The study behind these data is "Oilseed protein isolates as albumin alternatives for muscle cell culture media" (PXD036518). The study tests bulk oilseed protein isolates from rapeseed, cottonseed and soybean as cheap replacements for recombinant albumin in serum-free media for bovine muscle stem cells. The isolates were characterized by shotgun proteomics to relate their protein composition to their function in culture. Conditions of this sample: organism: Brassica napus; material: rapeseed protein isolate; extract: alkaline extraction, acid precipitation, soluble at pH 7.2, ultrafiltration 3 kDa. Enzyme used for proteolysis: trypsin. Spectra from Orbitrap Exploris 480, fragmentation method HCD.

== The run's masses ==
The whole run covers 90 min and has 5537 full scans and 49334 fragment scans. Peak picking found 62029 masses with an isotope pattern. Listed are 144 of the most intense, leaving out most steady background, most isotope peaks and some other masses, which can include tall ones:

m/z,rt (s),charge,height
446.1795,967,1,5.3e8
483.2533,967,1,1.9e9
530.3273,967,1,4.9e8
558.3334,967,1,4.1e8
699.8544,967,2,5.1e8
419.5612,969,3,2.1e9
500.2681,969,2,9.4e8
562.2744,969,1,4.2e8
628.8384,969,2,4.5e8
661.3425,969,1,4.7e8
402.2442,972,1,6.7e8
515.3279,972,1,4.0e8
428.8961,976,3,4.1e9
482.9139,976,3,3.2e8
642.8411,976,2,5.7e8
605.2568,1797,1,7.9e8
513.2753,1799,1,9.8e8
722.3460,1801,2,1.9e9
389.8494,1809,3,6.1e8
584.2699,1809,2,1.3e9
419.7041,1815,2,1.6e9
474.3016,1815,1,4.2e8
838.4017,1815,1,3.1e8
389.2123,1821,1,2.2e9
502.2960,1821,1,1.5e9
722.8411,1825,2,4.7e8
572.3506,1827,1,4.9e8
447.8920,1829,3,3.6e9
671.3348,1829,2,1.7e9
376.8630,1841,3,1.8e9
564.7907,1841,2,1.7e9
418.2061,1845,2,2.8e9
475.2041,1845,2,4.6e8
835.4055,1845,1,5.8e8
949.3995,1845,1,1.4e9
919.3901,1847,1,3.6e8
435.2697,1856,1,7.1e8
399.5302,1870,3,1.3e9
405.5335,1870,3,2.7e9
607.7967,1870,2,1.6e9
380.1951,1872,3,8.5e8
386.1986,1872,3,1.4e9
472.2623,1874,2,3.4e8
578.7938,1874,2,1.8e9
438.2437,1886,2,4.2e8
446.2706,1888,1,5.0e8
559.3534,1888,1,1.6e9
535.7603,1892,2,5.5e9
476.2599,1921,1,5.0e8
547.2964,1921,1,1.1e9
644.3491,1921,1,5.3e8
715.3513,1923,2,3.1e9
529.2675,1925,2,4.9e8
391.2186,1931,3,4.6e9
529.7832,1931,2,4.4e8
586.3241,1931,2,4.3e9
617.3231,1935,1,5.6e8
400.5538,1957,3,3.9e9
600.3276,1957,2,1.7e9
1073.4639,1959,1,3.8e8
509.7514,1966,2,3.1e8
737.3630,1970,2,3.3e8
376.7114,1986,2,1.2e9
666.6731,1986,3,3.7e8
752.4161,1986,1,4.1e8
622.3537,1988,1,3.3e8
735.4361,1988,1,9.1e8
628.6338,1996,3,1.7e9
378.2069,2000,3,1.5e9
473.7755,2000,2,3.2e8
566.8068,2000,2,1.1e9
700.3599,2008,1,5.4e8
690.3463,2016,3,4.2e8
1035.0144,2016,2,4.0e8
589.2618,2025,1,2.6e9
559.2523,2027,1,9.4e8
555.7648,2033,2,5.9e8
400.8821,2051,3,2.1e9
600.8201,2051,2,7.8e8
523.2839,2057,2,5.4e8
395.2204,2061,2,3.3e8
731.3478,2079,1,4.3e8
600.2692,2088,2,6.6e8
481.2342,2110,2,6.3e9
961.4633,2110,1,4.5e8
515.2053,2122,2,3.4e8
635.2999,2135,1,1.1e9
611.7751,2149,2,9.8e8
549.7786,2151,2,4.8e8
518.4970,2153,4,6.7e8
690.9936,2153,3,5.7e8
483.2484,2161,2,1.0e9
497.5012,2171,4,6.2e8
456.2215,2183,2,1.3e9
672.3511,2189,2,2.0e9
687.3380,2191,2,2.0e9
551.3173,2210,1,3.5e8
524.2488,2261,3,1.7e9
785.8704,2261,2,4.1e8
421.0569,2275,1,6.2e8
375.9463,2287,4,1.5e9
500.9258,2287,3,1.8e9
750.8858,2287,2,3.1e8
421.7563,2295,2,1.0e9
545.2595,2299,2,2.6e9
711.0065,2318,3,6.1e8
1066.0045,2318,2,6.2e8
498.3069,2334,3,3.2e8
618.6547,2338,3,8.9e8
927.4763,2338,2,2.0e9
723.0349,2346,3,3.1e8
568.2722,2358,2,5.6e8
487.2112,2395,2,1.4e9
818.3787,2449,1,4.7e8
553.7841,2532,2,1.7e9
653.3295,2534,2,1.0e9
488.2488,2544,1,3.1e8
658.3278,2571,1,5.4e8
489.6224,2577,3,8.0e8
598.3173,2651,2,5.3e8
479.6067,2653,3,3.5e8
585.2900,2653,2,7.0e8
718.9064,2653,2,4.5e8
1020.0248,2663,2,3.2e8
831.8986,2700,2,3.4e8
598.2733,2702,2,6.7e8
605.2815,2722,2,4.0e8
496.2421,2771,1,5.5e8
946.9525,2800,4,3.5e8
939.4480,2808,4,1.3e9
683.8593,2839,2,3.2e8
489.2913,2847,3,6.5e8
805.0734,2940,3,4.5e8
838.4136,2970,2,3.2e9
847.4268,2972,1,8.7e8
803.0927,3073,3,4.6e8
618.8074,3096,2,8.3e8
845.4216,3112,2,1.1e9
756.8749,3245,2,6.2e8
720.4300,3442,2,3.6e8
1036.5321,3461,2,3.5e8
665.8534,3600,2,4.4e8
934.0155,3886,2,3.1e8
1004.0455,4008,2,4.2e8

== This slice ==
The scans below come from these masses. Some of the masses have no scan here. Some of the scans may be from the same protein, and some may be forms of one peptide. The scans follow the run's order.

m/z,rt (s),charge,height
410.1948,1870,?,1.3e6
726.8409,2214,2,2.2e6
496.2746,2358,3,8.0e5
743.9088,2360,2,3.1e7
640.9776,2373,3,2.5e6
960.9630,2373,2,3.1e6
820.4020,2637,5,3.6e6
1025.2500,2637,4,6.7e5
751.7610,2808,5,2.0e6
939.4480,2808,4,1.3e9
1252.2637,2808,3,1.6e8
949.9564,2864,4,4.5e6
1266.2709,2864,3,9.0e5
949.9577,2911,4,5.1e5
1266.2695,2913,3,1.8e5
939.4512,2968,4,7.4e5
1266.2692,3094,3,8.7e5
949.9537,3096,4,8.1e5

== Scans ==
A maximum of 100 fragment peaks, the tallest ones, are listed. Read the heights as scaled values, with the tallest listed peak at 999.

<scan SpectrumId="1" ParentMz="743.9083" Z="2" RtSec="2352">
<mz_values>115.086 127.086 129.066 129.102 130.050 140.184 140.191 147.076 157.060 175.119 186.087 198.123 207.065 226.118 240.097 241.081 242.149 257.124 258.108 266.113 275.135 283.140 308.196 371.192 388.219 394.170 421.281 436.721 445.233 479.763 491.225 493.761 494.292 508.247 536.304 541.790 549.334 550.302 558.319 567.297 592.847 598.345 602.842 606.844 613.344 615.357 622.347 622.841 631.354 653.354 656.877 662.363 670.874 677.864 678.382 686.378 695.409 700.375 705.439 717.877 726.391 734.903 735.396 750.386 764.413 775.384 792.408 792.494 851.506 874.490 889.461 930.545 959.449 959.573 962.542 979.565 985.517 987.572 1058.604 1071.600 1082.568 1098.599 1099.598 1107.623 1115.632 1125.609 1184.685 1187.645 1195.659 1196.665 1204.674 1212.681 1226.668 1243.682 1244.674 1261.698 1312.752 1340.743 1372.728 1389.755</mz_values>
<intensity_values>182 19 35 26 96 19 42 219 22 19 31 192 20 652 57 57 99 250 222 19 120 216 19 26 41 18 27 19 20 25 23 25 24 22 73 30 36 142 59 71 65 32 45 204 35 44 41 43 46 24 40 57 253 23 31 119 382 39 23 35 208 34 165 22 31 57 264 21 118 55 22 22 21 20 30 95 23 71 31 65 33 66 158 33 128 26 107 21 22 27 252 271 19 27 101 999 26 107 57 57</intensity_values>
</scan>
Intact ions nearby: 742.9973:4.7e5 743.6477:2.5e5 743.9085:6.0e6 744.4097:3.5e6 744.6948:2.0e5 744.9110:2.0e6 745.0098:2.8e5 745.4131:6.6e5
Likeliest peptide: PQGPQQRPPLLQQ 0.99
Source protein: Napin (NAP1, P17333) (or a close relative)
Peaks accounted for: 129.066 y1-18, 130.050 y1-17, 147.076 y1, 186.087 int(QG), 198.123 a2, 226.118 b2, 242.149 int(LQ), 257.124 y2-18, 258.108 y2-17, 266.113 b3-17, 275.135 y2, 283.140 b3, 308.196 int(PPL), 371.192 y3-17, 388.219 y3, 421.281 int(PPLL), 436.721 b8-17(2+), 445.233 b8(2+), 491.225 b5-17, 493.761 b9(2+), 508.247 b5, 541.790 b10-17(2+), 549.334 int(PPLLQ), 550.302 b10(2+), 602.842 y10(2+), 606.844 b11(2+), 622.841 y11-17(2+), 631.354 y11(2+), 662.363 b12-17(2+), 670.874 b12(2+), 678.382 y6-17, 695.409 y6, 734.903 parent-18(2+), 735.396 parent-17(2+), 764.413 a7, 775.384 b7-17, 792.408 b7, 851.506 y7, 889.461 b8, 962.542 y8-17, 979.565 y8, 1071.600 a10, 1082.568 b10-17, 1099.598 b10, 1107.623 y9, 1184.685 a11, 1187.645 y10-17, 1195.659 b11-17, 1196.665 b11-17 M+1, 1204.674 y10, 1212.681 b11, 1244.674 y11-17, 1261.698 y11, 1312.752 a12, 1340.743 b12, 1372.728 y12-17, 1389.755 y12

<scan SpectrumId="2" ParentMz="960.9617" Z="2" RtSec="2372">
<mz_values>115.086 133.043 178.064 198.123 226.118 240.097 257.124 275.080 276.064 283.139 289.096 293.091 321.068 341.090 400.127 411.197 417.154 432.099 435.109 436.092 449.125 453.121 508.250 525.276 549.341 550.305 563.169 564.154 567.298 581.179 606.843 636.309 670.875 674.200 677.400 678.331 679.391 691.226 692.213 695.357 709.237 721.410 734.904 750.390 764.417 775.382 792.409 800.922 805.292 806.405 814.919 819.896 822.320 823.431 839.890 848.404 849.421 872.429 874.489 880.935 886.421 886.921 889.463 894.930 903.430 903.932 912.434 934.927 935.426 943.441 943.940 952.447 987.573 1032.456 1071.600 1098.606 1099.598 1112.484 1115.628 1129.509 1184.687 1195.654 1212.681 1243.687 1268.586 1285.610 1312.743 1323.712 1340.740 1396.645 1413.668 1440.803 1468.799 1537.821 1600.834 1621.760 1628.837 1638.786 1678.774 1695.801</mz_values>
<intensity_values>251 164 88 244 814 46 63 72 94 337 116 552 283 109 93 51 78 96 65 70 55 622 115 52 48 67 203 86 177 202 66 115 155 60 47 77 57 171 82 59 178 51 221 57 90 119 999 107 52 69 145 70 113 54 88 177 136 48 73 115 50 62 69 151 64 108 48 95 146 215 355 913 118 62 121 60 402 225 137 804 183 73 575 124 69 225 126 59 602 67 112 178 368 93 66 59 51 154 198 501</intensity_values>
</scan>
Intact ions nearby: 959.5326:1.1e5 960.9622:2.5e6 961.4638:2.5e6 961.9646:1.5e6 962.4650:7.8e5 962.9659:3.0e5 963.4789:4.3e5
Relative to scan 1, this peptide measures about 434.11 Da heavier. Shared peaks include scan 1's b7, b8, b10, b10(2+), b11, b11(2+), b12 and b12(2+). Shifted by that mass: that scan's y1 to 581.179 (y4 here), y2 to 709.237 (y5 here), y3 to 822.320 (y6 here), y6 to 1129.509 (y9 here), y7 to 1285.610 (y10 here).
Likeliest peptide: PQGPQQRPPLLQQC[Carbamidomethyl]C[Carbamidomethyl]N 0.99
Source protein: Napin (NAP1, P17333) (or a close relative)
Peaks accounted for: 133.043 Imm-C(cam), 198.123 a2, 226.118 b2, 257.124 int(QQ), 275.080 y2-18, 276.064 y2-17, 283.139 b3, 289.096 int(QC[Carbamidomethyl]), 293.091 y2, 321.068 int(C[Carbamidomethyl]C[Carbamidomethyl]), 411.197 int(QGPQ), 417.154 int(QQC[Carbamidomethyl]), 435.109 y3-18, 436.092 y3-17, 449.125 int(QC[Carbamidomethyl]C[Carbamidomethyl]), 453.121 y3, 508.250 b5, 549.341 int(PPLLQ), 550.305 b10(2+), 563.169 y4-18, 564.154 y4-17, 581.179 y4, 606.843 b11(2+), 636.309 b6, 670.875 b12(2+), 677.400 int(PPLLQQ), 692.213 y5-17, 709.237 y5, 734.904 b13(2+), 764.417 a7, 775.382 b7-17, 792.409 b7, 805.292 y6-17, 806.405 b14-17(2+), 814.919 b14(2+), 819.896 y13(2+), 822.320 y6, 839.890 y14-17(2+), 848.404 y14(2+), 872.429 b8-17, 886.421 b15-17(2+), 886.921 b15-17(2+) M+1, 889.463 b8, 894.930 b15(2+), 912.434 y15(2+), 952.447 parent-17(2+), 1032.456 y8, 1071.600 a10, 1099.598 b10, 1112.484 y9-17, 1129.509 y9, 1184.687 a11, 1195.654 b11-17, 1212.681 b11, 1268.586 y10-17, 1285.610 y10, 1312.743 a12, 1323.712 b12-17, 1340.740 b12, 1396.645 y11-17, 1413.668 y11, 1440.803 a13, 1468.799 b13, 1600.834 a14, 1621.760 y13-17, 1628.837 b14, 1638.786 y13, 1678.774 y14-17, 1695.801 y14

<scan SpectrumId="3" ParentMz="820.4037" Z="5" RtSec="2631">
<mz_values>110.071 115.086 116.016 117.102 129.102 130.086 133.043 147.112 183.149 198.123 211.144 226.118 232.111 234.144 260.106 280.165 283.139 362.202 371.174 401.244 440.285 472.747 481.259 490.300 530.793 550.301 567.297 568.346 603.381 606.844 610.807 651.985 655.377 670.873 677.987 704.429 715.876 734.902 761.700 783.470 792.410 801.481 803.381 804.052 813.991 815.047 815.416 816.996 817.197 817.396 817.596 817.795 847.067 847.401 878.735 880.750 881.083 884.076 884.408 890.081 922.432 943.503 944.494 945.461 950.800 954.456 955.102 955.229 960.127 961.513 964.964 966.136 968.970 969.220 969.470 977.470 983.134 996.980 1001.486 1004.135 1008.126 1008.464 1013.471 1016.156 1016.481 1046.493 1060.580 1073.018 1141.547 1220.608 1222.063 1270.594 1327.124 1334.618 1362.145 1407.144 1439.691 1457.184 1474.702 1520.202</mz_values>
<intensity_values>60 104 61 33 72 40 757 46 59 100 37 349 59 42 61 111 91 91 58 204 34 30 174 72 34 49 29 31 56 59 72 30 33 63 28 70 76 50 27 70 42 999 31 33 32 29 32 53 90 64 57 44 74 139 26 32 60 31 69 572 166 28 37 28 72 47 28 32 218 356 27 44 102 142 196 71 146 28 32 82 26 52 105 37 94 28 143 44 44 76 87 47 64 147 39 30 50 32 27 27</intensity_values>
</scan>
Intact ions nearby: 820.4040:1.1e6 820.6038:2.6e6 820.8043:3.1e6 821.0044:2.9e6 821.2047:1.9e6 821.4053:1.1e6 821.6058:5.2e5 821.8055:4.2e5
Against scan 2, the neutral mass is about 2177.07 Da heavier. Shared peaks include scan 2's b2, b3, b7, b10(2+), b11(2+), b12(2+) and b13(2+).
Likeliest peptide: PQGPQQRPPLLQQC[Carbamidomethyl]C[Carbamidomethyl]NELHQEEPLC[Carbamidomethyl]VC[Carbamidomethyl]PTLKGASK 0.99
Source protein: Napin (NAP1, P17333) (or a close relative)
Peaks accounted for: 110.071 Imm-H, 129.102 y1-18, 130.086 y1-17, 133.043 Imm-C(cam), 147.112 y1, 183.149 int(PL-28), 198.123 a2, 211.144 int(PL), 226.118 b2, 232.111 int(C[Carbamidomethyl]V-28), 234.144 y2, 260.106 int(C[Carbamidomethyl]V), 283.139 b3, 362.202 y4, 371.174 int(PLC[Carbamidomethyl]), 401.244 y8(2+), 440.285 int(PTLK), 472.747 y9-17(2+), 481.259 y9(2+), 490.300 y5, 530.793 y10(2+), 550.301 b10(2+), 568.346 int(PTLKGA), 603.381 y6, 606.844 b11(2+), 610.807 y11(2+), 651.985 y17(3+), 670.873 b12(2+), 704.429 y7, 715.876 y13(2+), 734.902 b13(2+), 783.470 y8-18, 792.410 b7, 801.481 y8, 804.052 b20(3+), 816.996 parent-17(5+), 817.197 parent-17(5+) M+1, 817.396 parent-17(5+) M+2, 817.596 parent-17(5+) M+3, 847.067 b21(3+), 847.401 b21(3+) M+1, 890.081 b22(3+), 922.432 b23(3+), 943.503 y9-18, 960.127 b24(3+), 961.513 y9, 968.970 y17-17(2+), 969.470 y17-17(2+) M+1, 977.470 y17(2+), 1013.471 b25(3+), 1016.481 b17(2+), 1046.493 b26(3+), 1060.580 y10, 1073.018 b18(2+), 1141.547 b19(2+), 1220.608 y11, 1334.618 b22(2+), 1439.691 b24(2+)

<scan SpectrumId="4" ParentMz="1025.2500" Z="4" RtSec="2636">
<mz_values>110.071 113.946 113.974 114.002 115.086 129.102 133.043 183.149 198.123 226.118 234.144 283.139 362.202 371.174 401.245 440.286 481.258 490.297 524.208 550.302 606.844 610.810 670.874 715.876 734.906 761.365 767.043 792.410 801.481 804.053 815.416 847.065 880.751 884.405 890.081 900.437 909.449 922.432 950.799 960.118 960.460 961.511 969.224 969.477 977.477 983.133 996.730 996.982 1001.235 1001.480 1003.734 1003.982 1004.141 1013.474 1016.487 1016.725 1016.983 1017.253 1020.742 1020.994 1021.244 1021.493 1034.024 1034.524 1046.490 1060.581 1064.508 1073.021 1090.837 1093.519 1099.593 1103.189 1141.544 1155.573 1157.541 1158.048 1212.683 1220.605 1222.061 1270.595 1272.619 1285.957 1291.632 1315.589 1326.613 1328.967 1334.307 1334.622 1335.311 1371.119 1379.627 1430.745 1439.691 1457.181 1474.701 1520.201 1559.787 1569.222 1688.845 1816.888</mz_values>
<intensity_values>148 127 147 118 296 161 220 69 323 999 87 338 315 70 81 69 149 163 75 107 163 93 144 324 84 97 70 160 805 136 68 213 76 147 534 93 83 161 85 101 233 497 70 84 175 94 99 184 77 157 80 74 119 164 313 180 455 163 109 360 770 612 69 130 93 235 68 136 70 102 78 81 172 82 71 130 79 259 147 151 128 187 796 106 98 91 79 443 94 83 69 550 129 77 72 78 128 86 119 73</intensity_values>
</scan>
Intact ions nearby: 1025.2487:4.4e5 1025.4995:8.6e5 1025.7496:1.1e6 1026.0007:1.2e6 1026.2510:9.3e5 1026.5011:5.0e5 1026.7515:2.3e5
The same neutral mass as scan 3, at another charge and at about the same time. Shared peaks include that scan's y8(2+), y9, y9(2+), y10, y11, y11(2+), y13(2+) and y17(2+).
Likeliest peptide: PQGPQQRPPLLQQC[Carbamidomethyl]C[Carbamidomethyl]NELHQEEPLC[Carbamidomethyl]VC[Carbamidomethyl]PTLKGASK 0.99
Source protein: Napin (NAP1, P17333) (or a close relative)
Peaks accounted for: 110.071 Imm-H, 129.102 y1-18, 133.043 Imm-C(cam), 198.123 a2, 226.118 b2, 234.144 y2, 283.139 b3, 362.202 y4, 371.174 int(PLC[Carbamidomethyl]), 401.245 y8(2+), 440.286 int(PTLK), 481.258 y9(2+), 490.297 y5, 524.208 int(HQEE), 550.302 b10(2+), 606.844 b11(2+), 610.810 y11(2+), 670.874 b12(2+), 715.876 y13(2+), 734.906 b13(2+), 761.365 b19(3+), 792.410 b7, 801.481 y8, 804.053 b20(3+), 847.065 b21(3+), 890.081 b22(3+), 900.437 y16-17(2+), 922.432 b23(3+), 960.118 b24(3+), 960.460 b24(3+) M+1, 961.511 y9, 969.477 b9-17, 977.477 y17(2+), 1013.474 b25(3+), 1016.487 b17(2+), 1016.983 b17(2+) M+1, 1020.742 parent-18(4+), 1020.994 parent-17(4+), 1021.244 parent-17(4+) M+1, 1021.493 parent-17(4+) M+2, 1034.024 y18(2+), 1034.524 y18(2+) M+1, 1046.490 b26(3+), 1060.581 y10, 1064.508 b18-17(2+), 1073.021 b18(2+), 1099.593 b10, 1141.544 b19(2+), 1155.573 y20(2+), 1212.683 b11, 1220.605 y11, 1272.619 y32(3+), 1291.632 y33(3+), 1315.589 y22(2+), 1334.307 y34(3+), 1334.622 b22(2+), 1371.119 y23-17(2+), 1379.627 y23(2+), 1430.745 y13, 1439.691 b24(2+), 1559.787 y14, 1569.222 b26(2+), 1688.845 y15, 1816.888 y16

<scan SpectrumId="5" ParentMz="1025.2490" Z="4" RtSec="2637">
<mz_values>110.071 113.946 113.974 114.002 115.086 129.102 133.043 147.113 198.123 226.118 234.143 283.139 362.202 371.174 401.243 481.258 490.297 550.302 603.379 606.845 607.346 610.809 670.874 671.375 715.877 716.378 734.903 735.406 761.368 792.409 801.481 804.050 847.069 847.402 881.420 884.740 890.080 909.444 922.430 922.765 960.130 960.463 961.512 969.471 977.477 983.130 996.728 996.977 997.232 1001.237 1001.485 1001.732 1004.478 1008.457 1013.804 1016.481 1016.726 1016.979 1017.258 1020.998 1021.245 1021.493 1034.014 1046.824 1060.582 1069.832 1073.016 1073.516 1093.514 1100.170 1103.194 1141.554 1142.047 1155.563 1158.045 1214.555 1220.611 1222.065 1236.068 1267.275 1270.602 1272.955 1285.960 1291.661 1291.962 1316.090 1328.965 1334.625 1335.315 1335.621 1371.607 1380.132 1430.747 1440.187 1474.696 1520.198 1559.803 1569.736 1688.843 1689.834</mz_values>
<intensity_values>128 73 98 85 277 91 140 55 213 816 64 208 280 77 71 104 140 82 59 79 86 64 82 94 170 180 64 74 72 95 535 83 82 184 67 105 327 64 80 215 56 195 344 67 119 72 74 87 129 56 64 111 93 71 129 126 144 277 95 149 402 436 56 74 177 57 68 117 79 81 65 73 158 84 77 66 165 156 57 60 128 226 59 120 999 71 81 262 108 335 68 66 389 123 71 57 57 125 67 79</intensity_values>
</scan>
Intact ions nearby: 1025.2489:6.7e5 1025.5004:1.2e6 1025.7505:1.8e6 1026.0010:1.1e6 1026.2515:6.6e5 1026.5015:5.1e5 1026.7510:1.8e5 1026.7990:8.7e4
The same precursor as scan 4 and at about the same time. Recurring here: scan 4's y11(2+), y13, y13(2+), y14, y15, y17(2+), y18(2+) and y20(2+).
Likeliest peptide: PQGPQQRPPLLQQC[Carbamidomethyl]C[Carbamidomethyl]NELHQEEPLC[Carbamidomethyl]VC[Carbamidomethyl]PTLKGASK 0.99
Source protein: Napin (NAP1, P17333) (or a close relative)
Peaks accounted for: 110.071 Imm-H, 129.102 y1-18, 133.043 Imm-C(cam), 147.113 y1, 198.123 a2, 226.118 b2, 234.143 y2, 283.139 b3, 362.202 y4, 371.174 int(PLC[Carbamidomethyl]), 401.243 y8(2+), 481.258 y9(2+), 490.297 y5, 550.302 b10(2+), 603.379 y6, 606.845 b11(2+), 607.346 b11(2+) M+1, 610.809 y11(2+), 670.874 b12(2+), 671.375 b12(2+) M+1, 715.877 y13(2+), 716.378 y13(2+) M+1, 734.903 b13(2+), 735.406 b13(2+) M+1, 761.368 b19(3+), 792.409 b7, 801.481 y8, 804.050 b20(3+), 847.069 b21(3+), 847.402 b21(3+) M+1, 890.080 b22(3+), 922.430 b23(3+), 922.765 b23(3+) M+1, 960.130 b24(3+), 961.512 y9, 977.477 y17(2+), 1016.481 b17(2+), 1016.979 b17(2+) M+1, 1020.998 parent-17(4+), 1021.245 parent-17(4+) M+1, 1021.493 parent-17(4+) M+2, 1034.014 y18(2+), 1060.582 y10, 1073.016 b18(2+), 1073.516 b18(2+) M+1, 1141.554 b19(2+), 1142.047 b19(2+) M+1, 1155.563 y20(2+), 1220.611 y11, 1334.625 b22(2+), 1430.747 y13, 1559.803 y14, 1688.843 y15, 1689.834 y15 M+1

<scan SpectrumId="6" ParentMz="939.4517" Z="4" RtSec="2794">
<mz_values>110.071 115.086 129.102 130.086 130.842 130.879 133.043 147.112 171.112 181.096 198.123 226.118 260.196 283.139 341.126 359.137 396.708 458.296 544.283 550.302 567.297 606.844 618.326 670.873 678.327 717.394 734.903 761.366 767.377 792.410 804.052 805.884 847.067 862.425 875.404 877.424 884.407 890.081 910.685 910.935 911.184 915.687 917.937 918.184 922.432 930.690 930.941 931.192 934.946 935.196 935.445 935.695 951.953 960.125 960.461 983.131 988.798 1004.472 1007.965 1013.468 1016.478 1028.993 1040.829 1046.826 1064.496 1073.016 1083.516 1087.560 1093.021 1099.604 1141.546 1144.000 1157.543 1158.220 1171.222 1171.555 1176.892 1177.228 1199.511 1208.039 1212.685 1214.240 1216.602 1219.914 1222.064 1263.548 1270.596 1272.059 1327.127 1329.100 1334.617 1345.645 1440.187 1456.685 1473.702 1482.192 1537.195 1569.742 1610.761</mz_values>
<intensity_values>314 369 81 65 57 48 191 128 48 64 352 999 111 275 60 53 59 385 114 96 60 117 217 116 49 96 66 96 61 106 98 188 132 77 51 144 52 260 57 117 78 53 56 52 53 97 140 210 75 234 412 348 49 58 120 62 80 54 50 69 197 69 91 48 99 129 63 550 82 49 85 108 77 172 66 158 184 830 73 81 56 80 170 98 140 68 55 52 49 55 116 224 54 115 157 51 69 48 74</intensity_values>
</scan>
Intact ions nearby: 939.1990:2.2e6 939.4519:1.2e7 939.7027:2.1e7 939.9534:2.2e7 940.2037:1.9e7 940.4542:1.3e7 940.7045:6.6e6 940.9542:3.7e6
Compared with scan 5, this peptide measures about 343.19 Da lighter. Recurring here: scan 5's b19(3+), b20(3+), b21(3+), b22(2+), b22(3+), b23(3+), b24(3+) and y1. Shifted by that mass: that scan's y6 to 260.196 (y2 here), y8 to 458.296 (y4 here), y9 to 618.326 (y5 here), y10 to 717.394 (y6 here), y11 to 877.424 (y7 here).
Likeliest peptide: PQGPQQRPPLLQQC[Carbamidomethyl]C[Carbamidomethyl]NELHQEEPLC[Carbamidomethyl]VC[Carbamidomethyl]PTLK 0.99
Source protein: Napin (NAP1, P17333) (or a close relative)
Peaks accounted for: 110.071 Imm-H, 129.102 y1-18, 130.086 y1-17, 133.043 Imm-C(cam), 147.112 y1, 198.123 a2, 226.118 b2, 260.196 y2, 283.139 b3, 341.126 int(C[Carbamidomethyl]PT-18), 359.137 int(C[Carbamidomethyl]PT), 396.708 b7(2+), 458.296 y4, 544.283 y9(2+), 550.302 b10(2+), 606.844 b11(2+), 618.326 y5, 670.873 b12(2+), 717.394 y6, 734.903 b13(2+), 761.366 b19(3+), 792.410 b7, 804.052 b20(3+), 805.884 y13(2+), 847.067 b21(3+), 862.425 y14(2+), 877.424 y7, 890.081 b22(3+), 917.937 y15-18(2+), 922.432 b23(3+), 934.946 parent-18(4+), 935.196 parent-17(4+), 935.445 parent-17(4+) M+1, 935.695 parent-17(4+) M+2, 951.953 b16(2+), 960.125 b24(3+), 960.461 b24(3+) M+1, 1007.965 b17-17(2+), 1013.468 b25(3+), 1016.478 b17(2+), 1064.496 b18-17(2+), 1073.016 b18(2+), 1087.560 y9, 1099.604 b10, 1141.546 b19(2+), 1144.000 y18(2+), 1158.220 y28(3+), 1177.228 y29(3+), 1199.511 y19-17(2+), 1208.039 y19(2+), 1212.685 b11, 1216.602 y10, 1219.914 y30(3+), 1263.548 y20-17(2+), 1272.059 y20(2+), 1334.617 b22(2+), 1345.645 y11, 1456.685 y12-17, 1473.702 y12, 1482.192 y24(2+), 1610.761 y13

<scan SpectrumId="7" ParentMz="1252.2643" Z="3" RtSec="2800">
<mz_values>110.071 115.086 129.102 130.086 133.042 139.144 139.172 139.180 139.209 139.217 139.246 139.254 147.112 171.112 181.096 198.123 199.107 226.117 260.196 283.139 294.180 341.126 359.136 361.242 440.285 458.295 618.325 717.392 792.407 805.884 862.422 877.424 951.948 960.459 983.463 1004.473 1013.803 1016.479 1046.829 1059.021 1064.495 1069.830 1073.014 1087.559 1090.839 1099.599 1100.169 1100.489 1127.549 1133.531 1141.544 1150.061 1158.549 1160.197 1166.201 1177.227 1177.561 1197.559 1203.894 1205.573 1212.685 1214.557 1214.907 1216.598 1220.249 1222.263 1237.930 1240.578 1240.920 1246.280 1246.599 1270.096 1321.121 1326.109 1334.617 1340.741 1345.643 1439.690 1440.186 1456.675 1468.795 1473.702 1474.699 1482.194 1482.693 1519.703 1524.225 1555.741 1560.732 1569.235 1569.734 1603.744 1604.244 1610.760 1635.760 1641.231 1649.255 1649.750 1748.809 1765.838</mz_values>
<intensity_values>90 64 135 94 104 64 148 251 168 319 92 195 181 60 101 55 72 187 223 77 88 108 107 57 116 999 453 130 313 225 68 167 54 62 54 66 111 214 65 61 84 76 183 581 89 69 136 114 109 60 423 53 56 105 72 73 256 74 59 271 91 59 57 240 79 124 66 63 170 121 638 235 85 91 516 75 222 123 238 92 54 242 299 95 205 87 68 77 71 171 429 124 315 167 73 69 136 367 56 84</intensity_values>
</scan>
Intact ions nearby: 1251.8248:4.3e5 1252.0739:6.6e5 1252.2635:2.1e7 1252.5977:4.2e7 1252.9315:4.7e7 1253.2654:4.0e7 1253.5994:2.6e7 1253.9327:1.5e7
The same neutral mass as scan 6, at another charge and at about the same time. Recurring here: scan 6's y10, y11, y12, y13, y13(2+), y14(2+), y24(2+) and y29(3+).
Likeliest peptide: PQGPQQRPPLLQQC[Carbamidomethyl]C[Carbamidomethyl]NELHQEEPLC[Carbamidomethyl]VC[Carbamidomethyl]PTLK 0.99
Source protein: Napin (NAP1, P17333) (or a close relative)
Peaks accounted for: 110.071 Imm-H, 129.102 y1-18, 130.086 y1-17, 133.042 Imm-C(cam), 147.112 y1, 171.112 int(PT-28), 181.096 int(PT-18), 198.123 a2, 199.107 int(PT), 226.117 b2, 260.196 y2, 283.139 b3, 341.126 int(C[Carbamidomethyl]PT-18), 359.136 int(C[Carbamidomethyl]PT), 361.242 y3, 440.285 y4-18, 458.295 y4, 618.325 y5, 717.392 y6, 792.407 b7, 805.884 y13(2+), 862.422 y14(2+), 877.424 y7, 951.948 b16(2+), 1016.479 b17(2+), 1064.495 b18-17(2+), 1073.014 b18(2+), 1087.559 y9, 1099.599 b10, 1141.544 b19(2+), 1177.227 y29(3+), 1177.561 y29(3+) M+1, 1205.573 b20(2+), 1212.685 b11, 1216.598 y10, 1246.599 parent-17(3+), 1270.096 b21(2+), 1326.109 b22-17(2+), 1334.617 b22(2+), 1340.741 b12, 1345.643 y11, 1439.690 b24(2+), 1440.186 b24(2+) M+1, 1456.675 y12-17, 1468.795 b13, 1473.702 y12, 1474.699 y12 M+1, 1482.194 y24(2+), 1482.693 y24(2+) M+1, 1519.703 b25(2+), 1560.732 b26-17(2+), 1569.235 b26(2+), 1569.734 b26(2+) M+1, 1610.760 y13, 1649.255 b27(2+), 1649.750 b27(2+) M+1

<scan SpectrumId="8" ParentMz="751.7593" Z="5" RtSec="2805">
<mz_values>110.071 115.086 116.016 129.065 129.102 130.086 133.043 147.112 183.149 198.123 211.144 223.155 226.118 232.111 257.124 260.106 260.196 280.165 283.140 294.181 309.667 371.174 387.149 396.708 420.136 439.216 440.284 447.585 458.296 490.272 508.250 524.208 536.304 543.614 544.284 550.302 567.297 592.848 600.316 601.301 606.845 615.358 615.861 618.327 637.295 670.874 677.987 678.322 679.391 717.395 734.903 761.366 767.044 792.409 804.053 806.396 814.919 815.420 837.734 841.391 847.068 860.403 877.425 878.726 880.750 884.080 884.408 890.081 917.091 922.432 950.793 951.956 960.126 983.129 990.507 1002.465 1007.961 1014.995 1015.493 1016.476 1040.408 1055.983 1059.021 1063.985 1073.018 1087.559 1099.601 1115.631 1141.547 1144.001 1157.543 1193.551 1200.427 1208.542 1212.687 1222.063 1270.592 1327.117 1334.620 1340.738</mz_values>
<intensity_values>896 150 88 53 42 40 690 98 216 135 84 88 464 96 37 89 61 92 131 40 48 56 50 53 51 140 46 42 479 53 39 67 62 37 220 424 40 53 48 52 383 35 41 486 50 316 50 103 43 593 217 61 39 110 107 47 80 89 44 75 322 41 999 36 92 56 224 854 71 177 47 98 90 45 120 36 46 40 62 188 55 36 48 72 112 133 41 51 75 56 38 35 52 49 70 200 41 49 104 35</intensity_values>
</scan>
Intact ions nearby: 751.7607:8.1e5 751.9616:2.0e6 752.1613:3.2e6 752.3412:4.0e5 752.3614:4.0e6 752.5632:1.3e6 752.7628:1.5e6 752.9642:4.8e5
The same neutral mass as scan 7, in a different charge state and at about the same time. Shared peaks include that scan's b22(2+), y1, y2, y4, y5, y6, y7 and y9.
Likeliest peptide: PQGPQQRPPLLQQC[Carbamidomethyl]C[Carbamidomethyl]NELHQEEPLC[Carbamidomethyl]VC[Carbamidomethyl]PTLK 0.99
Source protein: Napin (NAP1, P17333) (or a close relative)
Peaks accounted for: 110.071 Imm-H, 129.102 y1-18, 130.086 y1-17, 133.043 Imm-C(cam), 147.112 y1, 183.149 int(PL-28), 198.123 a2, 211.144 int(PL), 226.118 b2, 232.111 int(C[Carbamidomethyl]V-28), 257.124 int(QQ), 260.106 int(C[Carbamidomethyl]V), 260.196 y2, 283.140 b3, 309.667 y5(2+), 371.174 int(PLC[Carbamidomethyl]), 387.149 int(QEE), 396.708 b7(2+), 420.136 int(C[Carbamidomethyl]VC[Carbamidomethyl]), 439.216 y7(2+), 440.284 y4-18, 458.296 y4, 508.250 b5, 524.208 int(HQEE), 544.284 y9(2+), 550.302 b10(2+), 600.316 y5-18, 601.301 y5-17, 606.845 b11(2+), 618.327 y5, 670.874 b12(2+), 717.395 y6, 734.903 b13(2+), 761.366 b19(3+), 792.409 b7, 804.053 b20(3+), 814.919 b14(2+), 815.420 b14(2+) M+1, 847.068 b21(3+), 860.403 y7-17, 877.425 y7, 890.081 b22(3+), 922.432 b23(3+), 951.956 b16(2+), 960.126 b24(3+), 990.507 y8, 1007.961 b17-17(2+), 1016.476 b17(2+), 1063.985 y17(2+), 1073.018 b18(2+), 1087.559 y9, 1099.601 b10, 1141.547 b19(2+), 1144.001 y18(2+), 1212.687 b11, 1334.620 b22(2+), 1340.738 b12

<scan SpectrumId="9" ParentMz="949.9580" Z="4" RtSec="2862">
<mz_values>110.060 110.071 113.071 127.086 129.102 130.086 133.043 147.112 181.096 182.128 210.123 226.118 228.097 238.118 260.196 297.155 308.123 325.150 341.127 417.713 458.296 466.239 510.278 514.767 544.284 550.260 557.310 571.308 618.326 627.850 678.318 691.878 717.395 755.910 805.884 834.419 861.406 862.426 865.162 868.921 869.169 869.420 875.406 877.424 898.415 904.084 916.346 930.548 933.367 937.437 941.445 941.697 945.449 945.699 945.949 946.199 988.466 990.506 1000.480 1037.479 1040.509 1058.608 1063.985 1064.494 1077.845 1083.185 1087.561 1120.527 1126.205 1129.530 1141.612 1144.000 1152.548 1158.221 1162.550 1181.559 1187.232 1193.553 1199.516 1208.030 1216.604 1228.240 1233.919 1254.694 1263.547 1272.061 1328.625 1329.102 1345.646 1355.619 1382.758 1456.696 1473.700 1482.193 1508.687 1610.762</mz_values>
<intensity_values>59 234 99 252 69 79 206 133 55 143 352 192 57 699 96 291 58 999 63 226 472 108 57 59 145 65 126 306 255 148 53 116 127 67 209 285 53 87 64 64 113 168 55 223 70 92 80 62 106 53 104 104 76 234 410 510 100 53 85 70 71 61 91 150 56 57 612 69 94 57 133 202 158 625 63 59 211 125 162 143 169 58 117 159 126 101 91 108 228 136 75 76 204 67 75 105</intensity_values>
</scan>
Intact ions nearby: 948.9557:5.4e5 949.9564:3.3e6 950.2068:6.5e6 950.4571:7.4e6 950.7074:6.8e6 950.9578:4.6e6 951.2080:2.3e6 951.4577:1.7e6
Against scan 6, this peptide measures about 42.03 Da heavier. The peaks in common include scan 6's y13, y13(2+), y14(2+), y18(2+), y19(2+), y20(2+), y24(2+) and y28(3+). Shifted by that mass, divided by the ion's charge: scan 6's b7 to 834.419, b7(2+) to 417.713, b10 to 1141.612, b10(2+) to 571.308, b11 to 1254.694.
Likeliest peptide: [Acetyl]-PQGPQQRPPLLQQC[Carbamidomethyl]C[Carbamidomethyl]NELHQEEPLC[Carbamidomethyl]VC[Carbamidomethyl]PTLK 0.99
Source protein: Napin (NAP1, P17333) (or a close relative)
Peaks accounted for: 110.071 Imm-H, 129.102 y1-18, 130.086 y1-17, 133.043 Imm-C(cam), 147.112 y1, 226.118 int(PQ), 260.196 y2, 297.155 a3, 308.123 b3-17, 325.150 b3, 417.713 b7(2+), 458.296 y4, 466.239 b8(2+), 510.278 int(PQQR), 514.767 b9(2+), 544.284 y9(2+), 550.260 b5, 571.308 b10(2+), 618.326 y5, 627.850 b11(2+), 678.318 b6, 691.878 b12(2+), 717.395 y6, 755.910 b13(2+), 805.884 y13(2+), 834.419 b7, 862.426 y14(2+), 868.921 y28(4+), 869.169 y28(4+) M+1, 869.420 y28(4+) M+2, 877.424 y7, 904.084 b22(3+), 945.449 parent-18(4+), 945.699 parent-17(4+), 945.949 parent-17(4+) M+1, 946.199 parent-17(4+) M+2, 988.466 y24(3+), 990.506 y8, 1037.479 b17(2+), 1063.985 y17(2+), 1064.494 y17(2+) M+1, 1083.185 y26(3+), 1087.561 y9, 1141.612 b10, 1144.000 y18(2+), 1158.221 y28(3+), 1162.550 b19(2+), 1199.516 y19-17(2+), 1208.030 y19(2+), 1216.604 y10, 1254.694 b11, 1263.547 y20-17(2+), 1272.061 y20(2+), 1345.646 y11, 1355.619 b22(2+), 1382.758 b12, 1473.700 y12, 1482.193 y24(2+), 1610.762 y13

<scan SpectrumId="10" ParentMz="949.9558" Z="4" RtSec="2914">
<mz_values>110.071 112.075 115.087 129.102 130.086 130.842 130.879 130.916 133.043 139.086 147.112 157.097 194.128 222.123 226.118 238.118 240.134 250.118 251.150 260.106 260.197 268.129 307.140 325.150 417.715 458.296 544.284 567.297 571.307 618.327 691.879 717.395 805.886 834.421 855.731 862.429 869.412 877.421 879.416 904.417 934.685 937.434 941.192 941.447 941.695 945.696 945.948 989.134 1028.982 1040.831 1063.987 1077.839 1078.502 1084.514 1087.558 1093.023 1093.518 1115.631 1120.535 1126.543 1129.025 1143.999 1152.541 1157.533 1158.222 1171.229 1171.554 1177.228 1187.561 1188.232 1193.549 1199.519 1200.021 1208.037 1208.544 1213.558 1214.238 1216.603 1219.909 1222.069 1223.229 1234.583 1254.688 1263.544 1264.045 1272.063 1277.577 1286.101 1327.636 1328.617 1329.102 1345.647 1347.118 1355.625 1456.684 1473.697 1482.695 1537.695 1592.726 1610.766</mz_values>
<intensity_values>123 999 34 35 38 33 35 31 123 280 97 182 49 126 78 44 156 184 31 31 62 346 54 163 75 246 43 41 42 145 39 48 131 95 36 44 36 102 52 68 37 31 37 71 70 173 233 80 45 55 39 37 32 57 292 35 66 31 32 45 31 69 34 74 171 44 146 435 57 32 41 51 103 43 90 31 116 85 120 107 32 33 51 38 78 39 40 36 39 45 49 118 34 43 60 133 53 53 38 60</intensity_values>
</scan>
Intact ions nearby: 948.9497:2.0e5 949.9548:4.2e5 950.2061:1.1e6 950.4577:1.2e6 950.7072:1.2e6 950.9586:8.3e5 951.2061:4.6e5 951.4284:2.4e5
The same precursor as scan 9. Recurring here: scan 9's y13, y13(2+), y14(2+), y17(2+), y18(2+), y19(2+), y20(2+) and y28(3+).
Likeliest peptide: [Acetyl]-PQGPQQRPPLLQQC[Carbamidomethyl]C[Carbamidomethyl]NELHQEEPLC[Carbamidomethyl]VC[Carbamidomethyl]PTLK 0.99
Source protein: Napin (NAP1, P17333) (or a close relative)
Peaks accounted for: 110.071 Imm-H, 112.075 a1, 129.102 y1-18, 130.086 y1-17, 133.043 Imm-C(cam), 147.112 y1, 226.118 int(PQ), 240.134 a2, 250.118 b2-18, 251.150 int(LH), 260.106 int(C[Carbamidomethyl]V), 260.197 y2, 268.129 b2, 307.140 b3-18, 325.150 b3, 417.715 b7(2+), 458.296 y4, 544.284 y9(2+), 571.307 b10(2+), 618.327 y5, 691.879 b12(2+), 717.395 y6, 805.886 y13(2+), 834.421 b7, 862.429 y14(2+), 877.421 y7, 945.696 parent-17(4+), 945.948 parent-17(4+) M+1, 1063.987 y17(2+), 1087.558 y9, 1143.999 y18(2+), 1158.222 y28(3+), 1177.228 y29(3+), 1199.519 y19-17(2+), 1200.021 y19-17(2+) M+1, 1208.037 y19(2+), 1208.544 y19(2+) M+1, 1216.603 y10, 1219.909 y30(3+), 1254.688 b11, 1263.544 y20-17(2+), 1264.045 y20-17(2+) M+1, 1272.063 y20(2+), 1327.636 y11-18, 1345.647 y11, 1347.118 b22-17(2+), 1355.625 b22(2+), 1456.684 y12-17, 1473.697 y12, 1610.766 y13

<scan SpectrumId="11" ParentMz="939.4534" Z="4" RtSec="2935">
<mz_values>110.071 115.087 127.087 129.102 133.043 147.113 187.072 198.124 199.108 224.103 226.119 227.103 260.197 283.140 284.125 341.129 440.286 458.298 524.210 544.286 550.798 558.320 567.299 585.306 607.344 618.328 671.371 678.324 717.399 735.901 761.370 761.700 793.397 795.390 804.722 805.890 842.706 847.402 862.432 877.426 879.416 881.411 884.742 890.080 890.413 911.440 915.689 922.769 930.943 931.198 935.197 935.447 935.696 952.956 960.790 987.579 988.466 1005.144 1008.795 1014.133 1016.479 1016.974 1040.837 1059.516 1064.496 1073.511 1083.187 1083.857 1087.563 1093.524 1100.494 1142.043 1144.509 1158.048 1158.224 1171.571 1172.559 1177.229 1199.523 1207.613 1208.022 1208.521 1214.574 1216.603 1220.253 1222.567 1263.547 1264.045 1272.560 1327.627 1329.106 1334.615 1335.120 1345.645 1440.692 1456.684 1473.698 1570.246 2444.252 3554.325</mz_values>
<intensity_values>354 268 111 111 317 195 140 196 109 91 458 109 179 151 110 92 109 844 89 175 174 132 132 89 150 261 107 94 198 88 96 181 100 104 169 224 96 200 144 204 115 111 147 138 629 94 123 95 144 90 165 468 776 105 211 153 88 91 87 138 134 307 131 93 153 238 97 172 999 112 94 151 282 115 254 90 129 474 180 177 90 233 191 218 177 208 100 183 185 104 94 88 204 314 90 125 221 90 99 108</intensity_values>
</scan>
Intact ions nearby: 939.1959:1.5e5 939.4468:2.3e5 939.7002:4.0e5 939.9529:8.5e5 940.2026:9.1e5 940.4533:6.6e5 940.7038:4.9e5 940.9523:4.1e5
The same precursor as scan 6, but 2 min later. The peaks in common include scan 6's y10, y11, y12, y13(2+), y14(2+), y19(2+), y28(3+) and y29(3+).
Likeliest peptide: PQGPQQRPPLLQQC[Carbamidomethyl]C[Carbamidomethyl]NELHQEEPLC[Carbamidomethyl]VC[Carbamidomethyl]PTLK 0.99
Source protein: Napin (NAP1, P17333) (or a close relative)
Peaks accounted for: 110.071 Imm-H, 129.102 y1-18, 133.043 Imm-C(cam), 147.113 y1, 198.124 a2, 199.108 int(PT), 226.119 b2, 227.103 int(EP), 260.197 y2, 283.140 b3, 440.286 y4-18, 458.298 y4, 524.210 int(HQEE), 544.286 y9(2+), 618.328 y5, 717.399 y6, 761.370 b19(3+), 761.700 b19(3+) M+1, 805.890 y13(2+), 862.432 y14(2+), 877.426 y7, 890.080 b22(3+), 935.197 parent-17(4+), 935.447 parent-17(4+) M+1, 935.696 parent-17(4+) M+2, 988.466 y24(3+), 1016.479 b17(2+), 1016.974 b17(2+) M+1, 1083.187 y26(3+), 1087.563 y9, 1158.224 y28(3+), 1177.229 y29(3+), 1199.523 y19-17(2+), 1208.022 y19(2+), 1208.521 y19(2+) M+1, 1216.603 y10, 1263.547 y20-17(2+), 1264.045 y20-17(2+) M+1, 1327.627 y11-18, 1334.615 b22(2+), 1335.120 b22(2+) M+1, 1345.645 y11, 1456.684 y12-17, 1473.698 y12

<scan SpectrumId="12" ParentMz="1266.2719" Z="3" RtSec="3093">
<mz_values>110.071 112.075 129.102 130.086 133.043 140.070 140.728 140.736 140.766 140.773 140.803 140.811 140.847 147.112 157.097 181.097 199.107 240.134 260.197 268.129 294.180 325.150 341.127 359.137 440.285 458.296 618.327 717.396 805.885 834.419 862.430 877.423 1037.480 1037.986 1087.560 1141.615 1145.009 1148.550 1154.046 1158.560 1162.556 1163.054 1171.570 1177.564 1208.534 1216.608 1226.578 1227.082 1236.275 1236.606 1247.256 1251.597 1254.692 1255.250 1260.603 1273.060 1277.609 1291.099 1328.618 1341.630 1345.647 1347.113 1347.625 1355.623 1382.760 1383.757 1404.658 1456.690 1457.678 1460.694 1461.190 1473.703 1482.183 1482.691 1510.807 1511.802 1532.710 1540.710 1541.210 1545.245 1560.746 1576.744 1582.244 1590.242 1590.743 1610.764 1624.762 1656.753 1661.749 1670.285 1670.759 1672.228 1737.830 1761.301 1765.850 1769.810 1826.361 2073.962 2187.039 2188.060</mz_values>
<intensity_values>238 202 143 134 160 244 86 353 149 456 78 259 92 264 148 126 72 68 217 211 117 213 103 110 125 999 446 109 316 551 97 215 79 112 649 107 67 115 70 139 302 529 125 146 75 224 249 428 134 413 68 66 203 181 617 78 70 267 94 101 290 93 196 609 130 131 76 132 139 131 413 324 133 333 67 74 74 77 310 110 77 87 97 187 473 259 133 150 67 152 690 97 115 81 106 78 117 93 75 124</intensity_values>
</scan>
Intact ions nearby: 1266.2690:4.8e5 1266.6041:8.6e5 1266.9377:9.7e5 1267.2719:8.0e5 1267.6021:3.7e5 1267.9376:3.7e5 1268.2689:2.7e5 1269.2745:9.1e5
The same neutral mass as scan 10, in a different charge state, but 3 min later. The peaks in common include that scan's y7, y9, y10, y11, y12, y13, y13(2+) and y14(2+).
Likeliest peptide: [Acetyl]-PQGPQQRPPLLQQC[Carbamidomethyl]C[Carbamidomethyl]NELHQEEPLC[Carbamidomethyl]VC[Carbamidomethyl]PTLK 0.99
Source protein: Napin (NAP1, P17333) (or a close relative)
Peaks accounted for: 110.071 Imm-H, 112.075 a1, 129.102 y1-18, 130.086 y1-17, 133.043 Imm-C(cam), 140.070 b1, 147.112 y1, 181.097 int(PT-18), 199.107 int(PT), 240.134 a2, 260.197 y2, 268.129 b2, 325.150 b3, 341.127 int(C[Carbamidomethyl]PT-18), 359.137 int(C[Carbamidomethyl]PT), 440.285 y4-18, 458.296 y4, 618.327 y5, 717.396 y6, 805.885 y13(2+), 834.419 b7, 862.430 y14(2+), 877.423 y7, 1037.480 b17(2+), 1037.986 b17(2+) M+1, 1087.560 y9, 1141.615 b10, 1154.046 b19-17(2+), 1162.556 b19(2+), 1163.054 b19(2+) M+1, 1216.608 y10, 1226.578 b20(2+), 1227.082 b20(2+) M+1, 1254.692 b11, 1260.603 parent-17(3+), 1291.099 b21(2+), 1345.647 y11, 1347.113 b22-17(2+), 1347.625 b22-17(2+) M+1, 1355.623 b22(2+), 1382.760 b12, 1383.757 b12 M+1, 1456.690 y12-17, 1460.694 b24(2+), 1461.190 b24(2+) M+1, 1473.703 y12, 1482.183 y24(2+), 1482.691 y24(2+) M+1, 1510.807 b13, 1511.802 b13 M+1, 1540.710 b25(2+), 1590.242 b26(2+), 1590.743 b26(2+) M+1, 1610.764 y13, 1661.749 b27-17(2+), 2073.962 b17, 2187.039 b18, 2188.060 b18 M+1

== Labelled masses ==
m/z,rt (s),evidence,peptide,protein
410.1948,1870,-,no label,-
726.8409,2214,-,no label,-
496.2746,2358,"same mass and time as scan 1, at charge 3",PQGPQQRPPLLQQ,NAP1 (or a close relative)
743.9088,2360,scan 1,PQGPQQRPPLLQQ,NAP1 (or a close relative)
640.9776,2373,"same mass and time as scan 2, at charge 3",PQGPQQRPPLLQQC[Carbamidomethyl]C[Carbamidomethyl]N,NAP1 (or a close relative)
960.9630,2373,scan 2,PQGPQQRPPLLQQC[Carbamidomethyl]C[Carbamidomethyl]N,NAP1 (or a close relative)
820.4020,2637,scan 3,PQGPQQRPPLLQQC[Carbamidomethyl]C[Carbamidomethyl]NELHQEEPLC[Carbamidomethyl]VC[Carbamidomethyl]PTLKGASK,NAP1 (or a close relative)
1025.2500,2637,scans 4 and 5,PQGPQQRPPLLQQC[Carbamidomethyl]C[Carbamidomethyl]NELHQEEPLC[Carbamidomethyl]VC[Carbamidomethyl]PTLKGASK,NAP1 (or a close relative)
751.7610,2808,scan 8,PQGPQQRPPLLQQC[Carbamidomethyl]C[Carbamidomethyl]NELHQEEPLC[Carbamidomethyl]VC[Carbamidomethyl]PTLK,NAP1 (or a close relative)
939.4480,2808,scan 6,PQGPQQRPPLLQQC[Carbamidomethyl]C[Carbamidomethyl]NELHQEEPLC[Carbamidomethyl]VC[Carbamidomethyl]PTLK,NAP1 (or a close relative)
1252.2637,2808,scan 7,PQGPQQRPPLLQQC[Carbamidomethyl]C[Carbamidomethyl]NELHQEEPLC[Carbamidomethyl]VC[Carbamidomethyl]PTLK,NAP1 (or a close relative)
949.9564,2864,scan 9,[Acetyl]-PQGPQQRPPLLQQC[Carbamidomethyl]C[Carbamidomethyl]NELHQEEPLC[Carbamidomethyl]VC[Carbamidomethyl]PTLK,NAP1 (or a close relative)
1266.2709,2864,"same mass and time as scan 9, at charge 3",[Acetyl]-PQGPQQRPPLLQQC[Carbamidomethyl]C[Carbamidomethyl]NELHQEEPLC[Carbamidomethyl]VC[Carbamidomethyl]PTLK,NAP1 (or a close relative)
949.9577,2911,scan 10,[Acetyl]-PQGPQQRPPLLQQC[Carbamidomethyl]C[Carbamidomethyl]NELHQEEPLC[Carbamidomethyl]VC[Carbamidomethyl]PTLK,NAP1 (or a close relative)
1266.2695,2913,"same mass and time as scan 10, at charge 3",[Acetyl]-PQGPQQRPPLLQQC[Carbamidomethyl]C[Carbamidomethyl]NELHQEEPLC[Carbamidomethyl]VC[Carbamidomethyl]PTLK,NAP1 (or a close relative)
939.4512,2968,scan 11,PQGPQQRPPLLQQC[Carbamidomethyl]C[Carbamidomethyl]NELHQEEPLC[Carbamidomethyl]VC[Carbamidomethyl]PTLK,NAP1 (or a close relative)
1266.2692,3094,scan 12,[Acetyl]-PQGPQQRPPLLQQC[Carbamidomethyl]C[Carbamidomethyl]NELHQEEPLC[Carbamidomethyl]VC[Carbamidomethyl]PTLK,NAP1 (or a close relative)
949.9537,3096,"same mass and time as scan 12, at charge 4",[Acetyl]-PQGPQQRPPLLQQC[Carbamidomethyl]C[Carbamidomethyl]NELHQEEPLC[Carbamidomethyl]VC[Carbamidomethyl]PTLK,NAP1 (or a close relative)

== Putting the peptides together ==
- Scans 1, 2, 3, 4, 5, 6, 7, 8, 9, 10, 11 and 12: 4 peptides of Napin (NAP1, P17333). These scans cover residues 92-126 of its 180 residues. Each could also come from a close relative.